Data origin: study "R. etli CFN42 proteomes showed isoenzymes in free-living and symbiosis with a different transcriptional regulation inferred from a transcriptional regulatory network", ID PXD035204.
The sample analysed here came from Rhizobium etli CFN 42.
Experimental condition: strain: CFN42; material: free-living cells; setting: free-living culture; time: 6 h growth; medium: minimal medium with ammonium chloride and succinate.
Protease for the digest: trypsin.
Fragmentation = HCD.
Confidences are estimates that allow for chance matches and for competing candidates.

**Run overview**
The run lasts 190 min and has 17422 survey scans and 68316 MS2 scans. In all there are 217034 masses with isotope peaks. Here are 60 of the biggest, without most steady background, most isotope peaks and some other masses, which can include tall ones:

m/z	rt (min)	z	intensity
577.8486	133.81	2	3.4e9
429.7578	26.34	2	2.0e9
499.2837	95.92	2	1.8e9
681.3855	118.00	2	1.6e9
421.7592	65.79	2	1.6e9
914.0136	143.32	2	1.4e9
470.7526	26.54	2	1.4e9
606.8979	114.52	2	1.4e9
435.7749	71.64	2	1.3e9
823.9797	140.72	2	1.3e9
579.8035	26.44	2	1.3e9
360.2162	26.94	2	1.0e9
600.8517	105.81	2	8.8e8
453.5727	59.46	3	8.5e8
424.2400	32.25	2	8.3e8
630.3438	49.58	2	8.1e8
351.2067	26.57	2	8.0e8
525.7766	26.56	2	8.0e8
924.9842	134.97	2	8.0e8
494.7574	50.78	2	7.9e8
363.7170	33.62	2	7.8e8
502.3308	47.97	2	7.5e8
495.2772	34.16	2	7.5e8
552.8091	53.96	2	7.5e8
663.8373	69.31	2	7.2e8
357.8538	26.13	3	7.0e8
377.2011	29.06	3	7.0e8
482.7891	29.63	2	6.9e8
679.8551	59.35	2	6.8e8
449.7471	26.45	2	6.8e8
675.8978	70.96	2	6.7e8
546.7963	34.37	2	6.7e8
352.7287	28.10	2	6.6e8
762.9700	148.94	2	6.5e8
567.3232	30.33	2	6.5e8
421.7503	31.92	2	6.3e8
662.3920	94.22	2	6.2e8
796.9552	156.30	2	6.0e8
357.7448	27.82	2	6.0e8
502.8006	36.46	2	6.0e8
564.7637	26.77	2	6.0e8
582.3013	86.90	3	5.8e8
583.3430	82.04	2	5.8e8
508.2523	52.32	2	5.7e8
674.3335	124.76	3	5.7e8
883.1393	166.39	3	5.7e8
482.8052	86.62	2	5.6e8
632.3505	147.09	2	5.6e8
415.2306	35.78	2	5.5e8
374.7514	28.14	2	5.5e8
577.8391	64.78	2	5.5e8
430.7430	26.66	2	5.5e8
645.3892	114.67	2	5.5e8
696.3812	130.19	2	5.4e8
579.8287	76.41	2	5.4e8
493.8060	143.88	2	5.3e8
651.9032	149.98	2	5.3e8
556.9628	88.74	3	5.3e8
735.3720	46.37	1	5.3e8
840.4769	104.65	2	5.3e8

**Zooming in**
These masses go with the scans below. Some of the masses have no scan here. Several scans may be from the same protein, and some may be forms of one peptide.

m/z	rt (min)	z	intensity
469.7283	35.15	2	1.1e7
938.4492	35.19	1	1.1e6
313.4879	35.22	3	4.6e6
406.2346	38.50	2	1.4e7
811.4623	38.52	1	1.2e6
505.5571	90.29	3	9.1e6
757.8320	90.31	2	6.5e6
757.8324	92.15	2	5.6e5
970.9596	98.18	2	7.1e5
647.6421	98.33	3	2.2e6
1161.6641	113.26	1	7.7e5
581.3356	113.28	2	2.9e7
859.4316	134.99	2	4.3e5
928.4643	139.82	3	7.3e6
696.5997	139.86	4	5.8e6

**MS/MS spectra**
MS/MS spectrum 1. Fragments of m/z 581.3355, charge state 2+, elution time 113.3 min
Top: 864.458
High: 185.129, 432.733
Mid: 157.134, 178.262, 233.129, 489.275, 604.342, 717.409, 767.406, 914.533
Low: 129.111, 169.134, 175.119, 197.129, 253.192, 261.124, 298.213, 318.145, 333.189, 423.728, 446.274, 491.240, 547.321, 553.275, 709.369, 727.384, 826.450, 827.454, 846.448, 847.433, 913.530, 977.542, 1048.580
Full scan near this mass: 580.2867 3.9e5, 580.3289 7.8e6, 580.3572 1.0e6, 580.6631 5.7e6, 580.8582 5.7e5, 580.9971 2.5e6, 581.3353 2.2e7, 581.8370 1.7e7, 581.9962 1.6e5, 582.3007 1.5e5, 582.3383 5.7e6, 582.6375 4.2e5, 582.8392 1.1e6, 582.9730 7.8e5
Peaks accounted for:
175.12 → y1 +R
333.19 → y3 +SA
446.27 → y4 +L
547.32 → y5 +T
604.34 → y6 +G
767.41 → y7 +Y
864.46 → y8 +P
432.73 → y8 2+
977.54 → y9 +I
489.28 → y9 2+
1048.58 → y10 +A
185.13 → b2 +IA
298.21 → b3 +I
846.45 → y8-H2O
847.43 → y8-NH3
423.73 → y8-H2O 2+
157.13 → a2
233.13 → internal-PY-CO
261.12 → internal-PY
318.15 → internal-PYG
Top hit: IAIPYGTLSAR (confidence 99%)

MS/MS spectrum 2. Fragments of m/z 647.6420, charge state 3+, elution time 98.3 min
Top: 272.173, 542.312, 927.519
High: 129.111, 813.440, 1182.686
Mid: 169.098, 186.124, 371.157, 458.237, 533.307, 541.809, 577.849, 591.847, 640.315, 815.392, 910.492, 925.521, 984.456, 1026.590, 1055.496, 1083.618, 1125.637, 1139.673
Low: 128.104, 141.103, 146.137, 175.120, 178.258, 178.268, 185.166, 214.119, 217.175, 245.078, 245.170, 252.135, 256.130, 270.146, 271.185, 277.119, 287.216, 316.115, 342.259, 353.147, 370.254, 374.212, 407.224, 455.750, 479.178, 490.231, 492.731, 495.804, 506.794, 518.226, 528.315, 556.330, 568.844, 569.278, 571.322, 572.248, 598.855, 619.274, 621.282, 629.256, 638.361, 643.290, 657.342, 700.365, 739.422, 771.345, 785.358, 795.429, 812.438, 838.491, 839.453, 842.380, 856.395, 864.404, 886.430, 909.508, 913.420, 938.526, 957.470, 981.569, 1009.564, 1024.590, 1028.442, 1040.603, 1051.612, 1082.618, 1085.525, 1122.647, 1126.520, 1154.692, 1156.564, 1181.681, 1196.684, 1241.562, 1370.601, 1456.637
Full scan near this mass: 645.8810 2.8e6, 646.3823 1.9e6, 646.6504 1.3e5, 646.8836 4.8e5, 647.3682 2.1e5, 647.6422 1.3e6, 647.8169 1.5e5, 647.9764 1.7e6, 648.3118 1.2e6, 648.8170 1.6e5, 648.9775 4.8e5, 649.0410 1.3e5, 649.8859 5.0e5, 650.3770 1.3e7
Peaks accounted for:
175.12 → y1 +R
272.17 → y2 +P
458.24 → y4 +AD
571.32 → y5 +I
700.37 → y6 +E
815.39 → y7 +D
886.43 → y8 +A
957.47 → y9 +A
1085.53 → y11 +GA
1156.56 → y12 +A
864.40 → y17 2+
214.12 → b2 +NV
785.36 → b7
856.40 → b8 +A
913.42 → b9 +G
984.46 → b10 +A
492.73 → b10 2+
1055.50 → b11 +A
1241.56 → b13 +AD
621.28 → b13 2+
1370.60 → b14 +E
186.12 → a2
316.12 → internal-ADE
Top hit: NVTADHFAGAAADEIADPR (confidence 99%)

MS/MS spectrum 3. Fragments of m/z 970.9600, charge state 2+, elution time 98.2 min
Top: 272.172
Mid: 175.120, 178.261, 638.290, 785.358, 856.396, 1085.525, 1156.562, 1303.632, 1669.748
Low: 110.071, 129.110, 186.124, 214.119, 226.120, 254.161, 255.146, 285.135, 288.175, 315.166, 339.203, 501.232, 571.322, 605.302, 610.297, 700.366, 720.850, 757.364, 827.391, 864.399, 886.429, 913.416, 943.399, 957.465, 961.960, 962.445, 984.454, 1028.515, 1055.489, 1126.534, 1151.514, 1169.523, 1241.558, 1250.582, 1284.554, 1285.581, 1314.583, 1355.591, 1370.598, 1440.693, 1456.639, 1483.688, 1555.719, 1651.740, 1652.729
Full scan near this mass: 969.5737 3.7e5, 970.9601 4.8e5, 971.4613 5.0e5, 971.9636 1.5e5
The same neutral mass as scan 2, at another charge and at about the same time. Recurring here: scan 2's y2, y5, y6, y8, y9, y11, y12 and y17 2+.
Peaks accounted for:
175.12 → y1 +R
272.17 → y2 +P
571.32 → y5 +IAD
700.37 → y6 +E
886.43 → y8 +AD
957.47 → y9 +A
1085.53 → y11 +GA
1156.56 → y12 +A
1303.63 → y13 +F
1440.69 → y14 +H
720.85 → y14 2+
1555.72 → y15 +D
864.40 → y17 2+ +TA
214.12 → b2 +NV
315.17 → b3 +T
501.23 → b5 +AD
638.29 → b6 +H
785.36 → b7 +F
856.40 → b8 +A
913.42 → b9 +G
984.45 → b10 +A
1055.49 → b11 +A
1126.53 → b12 +A
1241.56 → b13 +D
1370.60 → b14 +E
1483.69 → b15 +I
1669.75 → b17 +AD
254.16 → y2-H2O
255.15 → y2-NH3
1651.74 → b17-H2O
1652.73 → b17-NH3
186.12 → a2
610.30 → a6
757.36 → a7
961.96 → parent-H2O 2+
962.45 → parent-NH3 2+
285.14 → internal-HF
110.07 → immonium H
Top hit: NVTADHFAGAAADEIADPR (confidence 99%)

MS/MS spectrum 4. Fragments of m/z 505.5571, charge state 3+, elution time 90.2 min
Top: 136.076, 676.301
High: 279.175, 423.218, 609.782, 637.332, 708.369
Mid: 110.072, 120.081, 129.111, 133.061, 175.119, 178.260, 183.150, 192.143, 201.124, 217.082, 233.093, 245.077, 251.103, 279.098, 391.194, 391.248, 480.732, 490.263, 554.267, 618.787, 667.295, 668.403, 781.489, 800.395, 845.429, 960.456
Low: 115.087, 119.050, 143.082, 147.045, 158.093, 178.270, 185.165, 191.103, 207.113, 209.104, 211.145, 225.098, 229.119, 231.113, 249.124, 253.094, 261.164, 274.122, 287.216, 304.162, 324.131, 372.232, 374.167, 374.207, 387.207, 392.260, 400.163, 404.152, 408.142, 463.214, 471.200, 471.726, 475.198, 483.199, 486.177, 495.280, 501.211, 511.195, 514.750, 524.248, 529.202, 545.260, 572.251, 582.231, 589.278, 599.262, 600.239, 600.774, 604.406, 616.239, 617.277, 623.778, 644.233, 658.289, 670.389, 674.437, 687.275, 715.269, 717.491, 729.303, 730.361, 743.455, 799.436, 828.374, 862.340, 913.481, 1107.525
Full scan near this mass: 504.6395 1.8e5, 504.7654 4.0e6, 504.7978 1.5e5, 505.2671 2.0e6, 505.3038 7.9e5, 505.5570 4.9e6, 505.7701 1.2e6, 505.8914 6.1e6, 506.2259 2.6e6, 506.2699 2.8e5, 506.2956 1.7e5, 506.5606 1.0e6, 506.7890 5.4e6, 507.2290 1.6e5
Peaks accounted for:
175.12 → y1 +R
304.16 → y2 +E
391.19 → y3 +S
490.26 → y4 +V
637.33 → y5 +F
708.37 → y6 +A
845.43 → y7 +H
423.22 → y7 2+
960.46 → y8 +D
480.73 → y8 2+
1107.53 → y9 +F
554.27 → y9 2+
618.79 → y10 2+ +E
676.30 → y11 2+ +D
279.10 → b2 +YD
408.14 → b3 +E
404.15 → b6 2+ +FDH
158.09 → y1-NH3
374.17 → y3-NH3
471.73 → y8-H2O 2+
545.26 → y9-H2O 2+
609.78 → y10-H2O 2+
667.30 → y11-H2O 2+
251.10 → a2
209.10 → internal-HA
217.08 → internal-SE
225.10 → internal-DH-CO
245.08 → internal-DE
253.09 → internal-DH
324.13 → internal-DHA
400.16 → internal-FDH
471.20 → internal-FDHA
529.20 → internal-EFDH
110.07 → immonium H
120.08 → immonium F
136.08 → immonium Y
Top hit: YDEFDHAFVSER (confidence 99%)

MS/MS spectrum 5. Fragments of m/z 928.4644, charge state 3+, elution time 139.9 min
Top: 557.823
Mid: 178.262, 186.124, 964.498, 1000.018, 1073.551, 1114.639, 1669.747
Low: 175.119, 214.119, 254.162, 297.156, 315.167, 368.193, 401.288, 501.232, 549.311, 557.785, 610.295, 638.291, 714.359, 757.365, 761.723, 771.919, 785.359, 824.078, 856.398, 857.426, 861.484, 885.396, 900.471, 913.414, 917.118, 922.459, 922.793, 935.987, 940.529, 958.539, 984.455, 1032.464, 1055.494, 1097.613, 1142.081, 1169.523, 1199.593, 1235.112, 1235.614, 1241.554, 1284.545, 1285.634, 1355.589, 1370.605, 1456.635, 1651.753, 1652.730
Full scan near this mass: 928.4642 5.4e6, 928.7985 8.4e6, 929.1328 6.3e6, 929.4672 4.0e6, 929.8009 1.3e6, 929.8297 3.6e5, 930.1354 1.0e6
Against scan 3, the neutral mass is about 842.47 Da heavier. The peaks in common include that scan's b8, b9, b10, b11, b13, b14, b17 and y1. Shifted by that mass, divided by the ion's charge: that scan's y2 to 1114.64 (y9 here), y14 2+ to 1142.08 (y21 2+ here), y17 2+ to 1285.63 (y24 2+ here).
Peaks accounted for:
175.12 → y1 +R
401.29 → y3 +IL
861.48 → y7
1114.64 → y9 +PR
557.82 → y9 2+
771.92 → y13 2+
900.47 → y16 2+ +AAD
935.99 → y17 2+ +A
964.50 → y18 2+ +G
1000.02 → y19 2+ +A
1073.55 → y20 2+ +F
1142.08 → y21 2+ +H
1199.59 → y22 2+ +D
1235.11 → y23 2+ +A
1285.63 → y24 2+ +T
857.43 → y24 3+
214.12 → b2 +NV
315.17 → b3 +T
501.23 → b5 +AD
638.29 → b6 +H
785.36 → b7 +F
856.40 → b8 +A
913.41 → b9 +G
984.46 → b10 +A
1055.49 → b11 +A
1241.55 → b13 +AD
1370.61 → b14 +E
1669.75 → b17 +IAD
1097.61 → y9-NH3
549.31 → y9-NH3 2+
297.16 → b3-H2O
368.19 → b4-H2O
1652.73 → b17-NH3
186.12 → a2
610.30 → a6
757.37 → a7
922.46 → parent-H2O 3+
922.79 → parent-NH3 3+
254.16 → internal-PR
714.36 → internal-PRPYAE
1235.61 → y23 2+ isotope
Top hit: NVTADHFAGAAADEIADPRPYAEILR (confidence 99%)

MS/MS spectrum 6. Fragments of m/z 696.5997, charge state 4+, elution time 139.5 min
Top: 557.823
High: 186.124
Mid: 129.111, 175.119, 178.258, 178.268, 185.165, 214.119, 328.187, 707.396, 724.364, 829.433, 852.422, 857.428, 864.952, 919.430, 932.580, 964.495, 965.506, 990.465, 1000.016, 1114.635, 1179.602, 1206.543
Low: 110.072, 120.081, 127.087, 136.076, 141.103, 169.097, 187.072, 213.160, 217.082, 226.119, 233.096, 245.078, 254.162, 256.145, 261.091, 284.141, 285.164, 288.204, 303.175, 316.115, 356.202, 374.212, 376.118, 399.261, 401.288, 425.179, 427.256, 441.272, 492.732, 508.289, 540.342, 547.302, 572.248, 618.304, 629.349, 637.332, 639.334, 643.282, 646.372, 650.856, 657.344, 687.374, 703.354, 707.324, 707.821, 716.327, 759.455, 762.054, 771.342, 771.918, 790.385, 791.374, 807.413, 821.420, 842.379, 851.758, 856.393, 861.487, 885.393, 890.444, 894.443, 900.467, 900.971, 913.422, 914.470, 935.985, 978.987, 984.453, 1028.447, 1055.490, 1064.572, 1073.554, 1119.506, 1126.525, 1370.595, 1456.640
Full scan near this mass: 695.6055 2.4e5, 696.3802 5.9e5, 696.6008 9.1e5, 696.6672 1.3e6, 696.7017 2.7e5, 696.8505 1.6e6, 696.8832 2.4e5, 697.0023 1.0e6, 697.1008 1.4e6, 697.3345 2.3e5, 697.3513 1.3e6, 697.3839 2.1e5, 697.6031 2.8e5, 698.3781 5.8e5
Same neutral mass as scan 5, at another charge and at about the same time. Recurring here: scan 5's y9 2+, y13 2+, y16 2+, y17 2+, y18 2+, y19 2+, y20 2+ and y24 3+.
Peaks accounted for:
175.12 → y1 +R
288.20 → y2 +L
401.29 → y3 +I
861.49 → y7
1114.64 → y9 +PR
557.82 → y9 2+
650.86 → y11 2+ +AD
707.40 → y12 2+ +I
771.92 → y13 2+ +E
829.43 → y14 2+ +D
864.95 → y15 2+ +A
900.47 → y16 2+ +A
935.99 → y17 2+ +A
964.50 → y18 2+ +G
1000.02 → y19 2+ +A
1073.55 → y20 2+ +F
857.43 → y24 3+
890.44 → y25 3+ +V
214.12 → b2 +NV
856.39 → b8
913.42 → b9 +G
984.45 → b10 +A
492.73 → b10 2+
1055.49 → b11 +A
1126.53 → b12 +A
1370.60 → b14 +DE
186.12 → a2
187.07 → internal-AD
217.08 → internal-DE-CO
245.08 → internal-DE
254.16 → internal-PR
316.12 → internal-ADE
425.18 → internal-TADH
427.26 → internal-AEIL
687.37 → internal-PYAEIL
110.07 → immonium H
120.08 → immonium F
136.08 → immonium Y
900.97 → y16 2+ isotope
Top hit: NVTADHFAGAAADEIADPRPYAEILR (confidence 99%)

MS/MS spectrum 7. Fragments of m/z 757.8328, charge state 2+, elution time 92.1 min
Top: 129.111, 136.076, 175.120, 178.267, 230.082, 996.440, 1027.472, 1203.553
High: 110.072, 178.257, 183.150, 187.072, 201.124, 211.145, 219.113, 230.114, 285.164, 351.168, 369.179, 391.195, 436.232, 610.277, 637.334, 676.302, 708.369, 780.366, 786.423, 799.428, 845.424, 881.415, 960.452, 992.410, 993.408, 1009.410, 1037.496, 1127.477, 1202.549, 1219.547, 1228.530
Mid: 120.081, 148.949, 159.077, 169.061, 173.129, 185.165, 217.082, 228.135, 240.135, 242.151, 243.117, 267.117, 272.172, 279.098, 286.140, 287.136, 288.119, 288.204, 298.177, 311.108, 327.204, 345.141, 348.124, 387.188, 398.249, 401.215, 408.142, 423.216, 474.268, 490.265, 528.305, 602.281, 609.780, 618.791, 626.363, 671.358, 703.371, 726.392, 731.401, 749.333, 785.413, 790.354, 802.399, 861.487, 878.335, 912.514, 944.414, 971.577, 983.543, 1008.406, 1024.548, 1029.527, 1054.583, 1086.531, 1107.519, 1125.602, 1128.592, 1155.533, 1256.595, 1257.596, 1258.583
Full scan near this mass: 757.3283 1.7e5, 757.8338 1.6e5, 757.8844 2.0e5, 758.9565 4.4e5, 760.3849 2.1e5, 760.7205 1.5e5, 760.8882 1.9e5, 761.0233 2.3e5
The same neutral mass as scan 4, in a different charge state, but 2 min later. The peaks in common include scan 4's y5, y6, y7, y7 2+, y8, y9, y10 2+ and y11 2+.
Peaks accounted for:
175.12 → y1 +R
391.20 → y3 +SE
490.27 → y4 +V
637.33 → y5 +F
708.37 → y6 +A
845.42 → y7 +H
423.22 → y7 2+
960.45 → y8 +D
1107.52 → y9 +F
618.79 → y10 2+ +E
676.30 → y11 2+ +D
279.10 → b2 +YD
408.14 → b3 +E
878.34 → b7
287.14 → y2-NH3
1219.55 → y10-NH3
609.78 → y10-H2O 2+
610.28 → y10-NH3 2+
110.07 → immonium H
120.08 → immonium F
136.08 → immonium Y
Top hit: YDEFDHAFVSER (confidence 99%)

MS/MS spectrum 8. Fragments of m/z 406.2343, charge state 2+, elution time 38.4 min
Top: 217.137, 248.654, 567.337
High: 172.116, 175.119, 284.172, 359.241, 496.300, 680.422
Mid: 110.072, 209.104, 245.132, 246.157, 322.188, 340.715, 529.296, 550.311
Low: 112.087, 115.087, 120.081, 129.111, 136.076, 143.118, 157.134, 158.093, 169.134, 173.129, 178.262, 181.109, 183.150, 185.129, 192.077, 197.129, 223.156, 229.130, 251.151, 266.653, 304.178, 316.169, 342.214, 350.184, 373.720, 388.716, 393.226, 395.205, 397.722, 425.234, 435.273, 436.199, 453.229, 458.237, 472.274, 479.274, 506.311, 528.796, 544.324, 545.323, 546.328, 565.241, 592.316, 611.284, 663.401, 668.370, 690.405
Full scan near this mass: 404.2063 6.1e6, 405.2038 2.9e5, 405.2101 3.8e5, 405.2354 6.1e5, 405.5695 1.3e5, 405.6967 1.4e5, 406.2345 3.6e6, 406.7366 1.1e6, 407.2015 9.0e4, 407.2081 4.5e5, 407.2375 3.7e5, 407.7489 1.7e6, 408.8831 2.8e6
Peaks accounted for:
175.12 → y1 +R
246.16 → y2 +A
359.24 → y3 +I
496.30 → y4 +H
248.65 → y4 2+
567.34 → y5 +A
284.17 → y5 2+
680.42 → y6 +L
340.72 → y6 2+
245.13 → b2 +ML
316.17 → b3 +A
453.23 → b4 +H
158.09 → y1-NH3
229.13 → y2-NH3
342.21 → y3-NH3
479.27 → y4-NH3
550.31 → y5-NH3
663.40 → y6-NH3
217.14 → a2
425.23 → a4
397.72 → parent-NH3 2+
157.13 → internal-LA-CO
181.11 → internal-AH-CO
185.13 → internal-LA
209.10 → internal-AH
223.16 → internal-HI-CO
251.15 → internal-HI
322.19 → internal-LAH
393.23 → internal-AHIA
435.27 → internal-LAHI
110.07 → immonium H
112.09 → immonium R-NH3
Top hit: MLAHIAR (confidence 99%)

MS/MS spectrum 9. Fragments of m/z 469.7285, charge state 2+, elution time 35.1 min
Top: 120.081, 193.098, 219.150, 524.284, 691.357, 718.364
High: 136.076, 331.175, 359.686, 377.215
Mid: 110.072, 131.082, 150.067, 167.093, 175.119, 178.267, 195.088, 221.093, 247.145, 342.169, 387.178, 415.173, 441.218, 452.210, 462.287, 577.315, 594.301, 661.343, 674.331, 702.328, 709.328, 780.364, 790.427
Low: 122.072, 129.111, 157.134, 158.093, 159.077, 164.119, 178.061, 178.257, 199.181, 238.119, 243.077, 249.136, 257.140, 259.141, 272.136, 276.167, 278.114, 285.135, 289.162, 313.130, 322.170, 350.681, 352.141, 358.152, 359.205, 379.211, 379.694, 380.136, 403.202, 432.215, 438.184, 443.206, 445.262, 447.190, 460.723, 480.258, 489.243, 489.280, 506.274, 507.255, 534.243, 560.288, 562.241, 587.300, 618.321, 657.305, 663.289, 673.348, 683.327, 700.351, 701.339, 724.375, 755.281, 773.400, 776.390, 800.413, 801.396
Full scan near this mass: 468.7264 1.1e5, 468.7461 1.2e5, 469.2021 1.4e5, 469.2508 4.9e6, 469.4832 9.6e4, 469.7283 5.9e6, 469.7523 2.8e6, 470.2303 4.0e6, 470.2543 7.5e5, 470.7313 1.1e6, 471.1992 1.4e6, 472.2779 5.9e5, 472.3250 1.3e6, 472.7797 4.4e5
Peaks accounted for:
175.12 → y1 +R
276.17 → y2 +T
377.22 → y3 +T
524.28 → y4 +F
661.34 → y5 +H
331.18 → y5 2+
718.36 → y6 +G
359.69 → y6 2+
441.22 → y7 2+ +Y
221.09 → b2 +GY
278.11 → b3 +G
415.17 → b4 +H
562.24 → b5 +F
663.29 → b6 +T
158.09 → y1-NH3
259.14 → y2-NH3
359.21 → y3-H2O
506.27 → y4-H2O
507.26 → y4-NH3
322.17 → y5-H2O 2+
700.35 → y6-H2O
701.34 → y6-NH3
350.68 → y6-H2O 2+
432.22 → y7-H2O 2+
193.10 → a2
387.18 → a4
534.24 → a5
460.72 → parent-H2O 2+
167.09 → internal-GH-CO
195.09 → internal-GH
257.14 → internal-HF-CO
285.14 → internal-HF
358.15 → internal-YGH
443.21 → internal-GHFT
110.07 → immonium H
120.08 → immonium F
136.08 → immonium Y
Top hit: GYGHFTTR (confidence 99%)

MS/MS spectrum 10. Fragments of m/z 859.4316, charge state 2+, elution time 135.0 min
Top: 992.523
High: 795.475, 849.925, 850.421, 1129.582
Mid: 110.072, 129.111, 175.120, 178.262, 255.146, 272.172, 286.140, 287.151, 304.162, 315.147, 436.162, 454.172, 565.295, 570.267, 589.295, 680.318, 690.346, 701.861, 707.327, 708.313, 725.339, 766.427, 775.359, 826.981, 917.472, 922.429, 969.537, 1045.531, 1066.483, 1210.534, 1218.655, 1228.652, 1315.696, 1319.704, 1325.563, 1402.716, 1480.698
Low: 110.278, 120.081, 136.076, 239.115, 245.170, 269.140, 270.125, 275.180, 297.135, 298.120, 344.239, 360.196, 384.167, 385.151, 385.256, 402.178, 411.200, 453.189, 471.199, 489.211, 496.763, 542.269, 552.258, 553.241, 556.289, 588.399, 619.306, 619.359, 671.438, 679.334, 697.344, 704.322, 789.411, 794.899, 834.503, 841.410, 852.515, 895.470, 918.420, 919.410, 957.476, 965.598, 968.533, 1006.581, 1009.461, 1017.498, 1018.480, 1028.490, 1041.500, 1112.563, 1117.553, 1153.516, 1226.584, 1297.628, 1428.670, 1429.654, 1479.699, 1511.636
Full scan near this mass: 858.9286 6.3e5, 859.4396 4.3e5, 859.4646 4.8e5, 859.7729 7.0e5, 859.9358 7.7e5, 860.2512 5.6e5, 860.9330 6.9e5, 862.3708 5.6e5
Peaks accounted for:
175.12 → y1 +R
272.17 → y2 +P
385.26 → y3 +L
619.36 → y5 +SF
766.43 → y6 +F
895.47 → y7 +E
992.52 → y8 +P
496.76 → y8 2+
1129.58 → y9 +H
565.30 → y9 2+
1228.65 → y10 +V
1402.72 → y12 +SS
701.86 → y12 2+
794.90 → y13 2+ +W
315.15 → b2 +QW
402.18 → b3 +S
489.21 → b4 +S
725.34 → b6 +VH
255.15 → y2-NH3
1112.56 → y9-NH3
556.29 → y9-H2O 2+
297.14 → b2-H2O
298.12 → b2-NH3
384.17 → b3-H2O
385.15 → b3-NH3
471.20 → b4-H2O
570.27 → b5-H2O
707.33 → b6-H2O
708.31 → b6-NH3
1428.67 → b12-NH3
287.15 → a2
697.34 → a6
849.93 → parent-H2O 2+
850.42 → parent-NH3 2+
411.20 → internal-SSVH
110.07 → immonium H
120.08 → immonium F
Top hit: QWSSVHPEFSFLPR isolated at M+1 (confidence 99%)

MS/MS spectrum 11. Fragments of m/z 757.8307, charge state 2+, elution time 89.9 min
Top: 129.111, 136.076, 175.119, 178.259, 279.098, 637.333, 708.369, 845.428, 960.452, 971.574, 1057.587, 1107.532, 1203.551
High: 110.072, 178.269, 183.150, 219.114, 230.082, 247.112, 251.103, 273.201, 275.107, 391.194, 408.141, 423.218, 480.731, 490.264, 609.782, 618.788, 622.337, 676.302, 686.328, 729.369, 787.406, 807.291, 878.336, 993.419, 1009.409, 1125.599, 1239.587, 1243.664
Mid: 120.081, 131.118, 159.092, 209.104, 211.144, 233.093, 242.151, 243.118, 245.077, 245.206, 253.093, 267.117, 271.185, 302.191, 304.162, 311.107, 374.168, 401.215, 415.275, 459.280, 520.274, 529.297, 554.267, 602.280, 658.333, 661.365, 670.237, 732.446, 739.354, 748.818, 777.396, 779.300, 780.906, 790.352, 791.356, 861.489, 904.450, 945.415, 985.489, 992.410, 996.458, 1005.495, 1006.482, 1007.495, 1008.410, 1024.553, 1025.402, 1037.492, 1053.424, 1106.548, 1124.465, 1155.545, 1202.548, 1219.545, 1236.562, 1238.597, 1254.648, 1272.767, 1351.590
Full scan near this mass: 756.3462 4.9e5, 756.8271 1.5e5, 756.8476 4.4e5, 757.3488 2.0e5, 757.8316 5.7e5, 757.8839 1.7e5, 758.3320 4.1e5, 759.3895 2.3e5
The same neutral mass as scan 4, in a different charge state and at about the same time. Shared peaks include scan 4's y7, y7 2+, y8, y8 2+, y9, y9 2+, y10 2+ and y11 2+.
Peaks accounted for:
175.12 → y1 +R
304.16 → y2 +E
391.19 → y3 +S
490.26 → y4 +V
637.33 → y5 +F
708.37 → y6 +A
845.43 → y7 +H
423.22 → y7 2+
960.45 → y8 +D
480.73 → y8 2+
1107.53 → y9 +F
554.27 → y9 2+
1236.56 → y10 +E
618.79 → y10 2+
1351.59 → y11 +D
676.30 → y11 2+
279.10 → b2 +YD
408.14 → b3 +E
670.24 → b5 +FD
807.29 → b6 +H
878.34 → b7 +A
1025.40 → b8 +F
1124.47 → b9 +V
374.17 → y3-NH3
1219.55 → y10-NH3
609.78 → y10-H2O 2+
251.10 → a2
779.30 → a6
209.10 → internal-HA
219.11 → internal-AF
245.08 → internal-DE
253.09 → internal-DH
110.07 → immonium H
120.08 → immonium F
136.08 → immonium Y
Top hit: YDEFDHAFVSER (confidence 99%)

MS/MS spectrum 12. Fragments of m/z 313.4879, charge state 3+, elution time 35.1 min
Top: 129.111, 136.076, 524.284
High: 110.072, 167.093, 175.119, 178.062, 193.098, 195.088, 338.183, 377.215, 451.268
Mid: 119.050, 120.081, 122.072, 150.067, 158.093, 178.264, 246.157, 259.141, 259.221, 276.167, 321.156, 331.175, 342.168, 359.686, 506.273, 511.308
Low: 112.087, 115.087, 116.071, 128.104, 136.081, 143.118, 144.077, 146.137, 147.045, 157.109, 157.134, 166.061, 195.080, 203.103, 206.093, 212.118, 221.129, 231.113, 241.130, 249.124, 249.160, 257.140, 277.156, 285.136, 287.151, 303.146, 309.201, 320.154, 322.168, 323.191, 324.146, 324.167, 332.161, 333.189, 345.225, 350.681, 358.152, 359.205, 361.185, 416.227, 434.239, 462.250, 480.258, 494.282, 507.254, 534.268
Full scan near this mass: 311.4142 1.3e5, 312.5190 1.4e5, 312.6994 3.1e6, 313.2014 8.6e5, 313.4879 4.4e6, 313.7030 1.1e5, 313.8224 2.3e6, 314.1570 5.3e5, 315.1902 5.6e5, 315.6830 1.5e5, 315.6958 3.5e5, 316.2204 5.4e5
Same neutral mass as scan 9, at another charge and at about the same time. The peaks in common include scan 9's y1, y2, y3, y4, y5 2+ and y6 2+.
Peaks accounted for:
175.12 → y1 +R
276.17 → y2 +T
377.22 → y3 +T
524.28 → y4 +F
331.18 → y5 2+ +H
359.69 → y6 2+ +G
157.11 → y1-H2O
158.09 → y1-NH3
259.14 → y2-NH3
359.21 → y3-H2O
506.27 → y4-H2O
507.25 → y4-NH3
322.17 → y5-H2O 2+
350.68 → y6-H2O 2+
193.10 → a2
167.09 → internal-GH-CO
195.09 → internal-GH
203.10 → internal-TT
221.13 → internal-FT-CO
231.11 → internal-FT-H2O
249.12 → internal-FT
257.14 → internal-HF-CO
285.14 → internal-HF
358.15 → internal-YGH
110.07 → immonium H
112.09 → immonium R-NH3
120.08 → immonium F
136.08 → immonium Y
Top hit: GYGHFTTR (confidence 99%)

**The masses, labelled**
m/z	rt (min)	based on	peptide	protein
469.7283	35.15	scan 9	GYGHFTTR	cysI
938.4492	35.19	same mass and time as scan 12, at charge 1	GYGHFTTR	cysI
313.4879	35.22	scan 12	GYGHFTTR	cysI
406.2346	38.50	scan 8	MLAHIAR	cysI
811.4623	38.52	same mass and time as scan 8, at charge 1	MLAHIAR	cysI
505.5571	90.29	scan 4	YDEFDHAFVSER	cysI
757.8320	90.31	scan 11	YDEFDHAFVSER	cysI
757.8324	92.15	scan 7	YDEFDHAFVSER	cysI
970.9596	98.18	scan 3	NVTADHFAGAAADEIADPR	cysI
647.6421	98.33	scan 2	NVTADHFAGAAADEIADPR	cysI
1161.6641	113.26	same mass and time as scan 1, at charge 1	IAIPYGTLSAR	cysI
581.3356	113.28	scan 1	IAIPYGTLSAR	cysI
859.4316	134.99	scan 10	QWSSVHPEFSFLPR isolated at M+1	cysI
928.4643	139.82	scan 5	NVTADHFAGAAADEIADPRPYAEILR	cysI
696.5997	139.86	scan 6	NVTADHFAGAAADEIADPRPYAEILR	cysI

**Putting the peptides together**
- Scans 1, 2, 3, 4, 5, 6, 7, 8, 9, 10, 11 and 12: 7 peptides of Sulfite reductase (NADPH) protein (cysI, Q2K8U0). These scans cover residues 4-15, 56-66, 70-76, 81-88 and 125-164 of its 556 residues.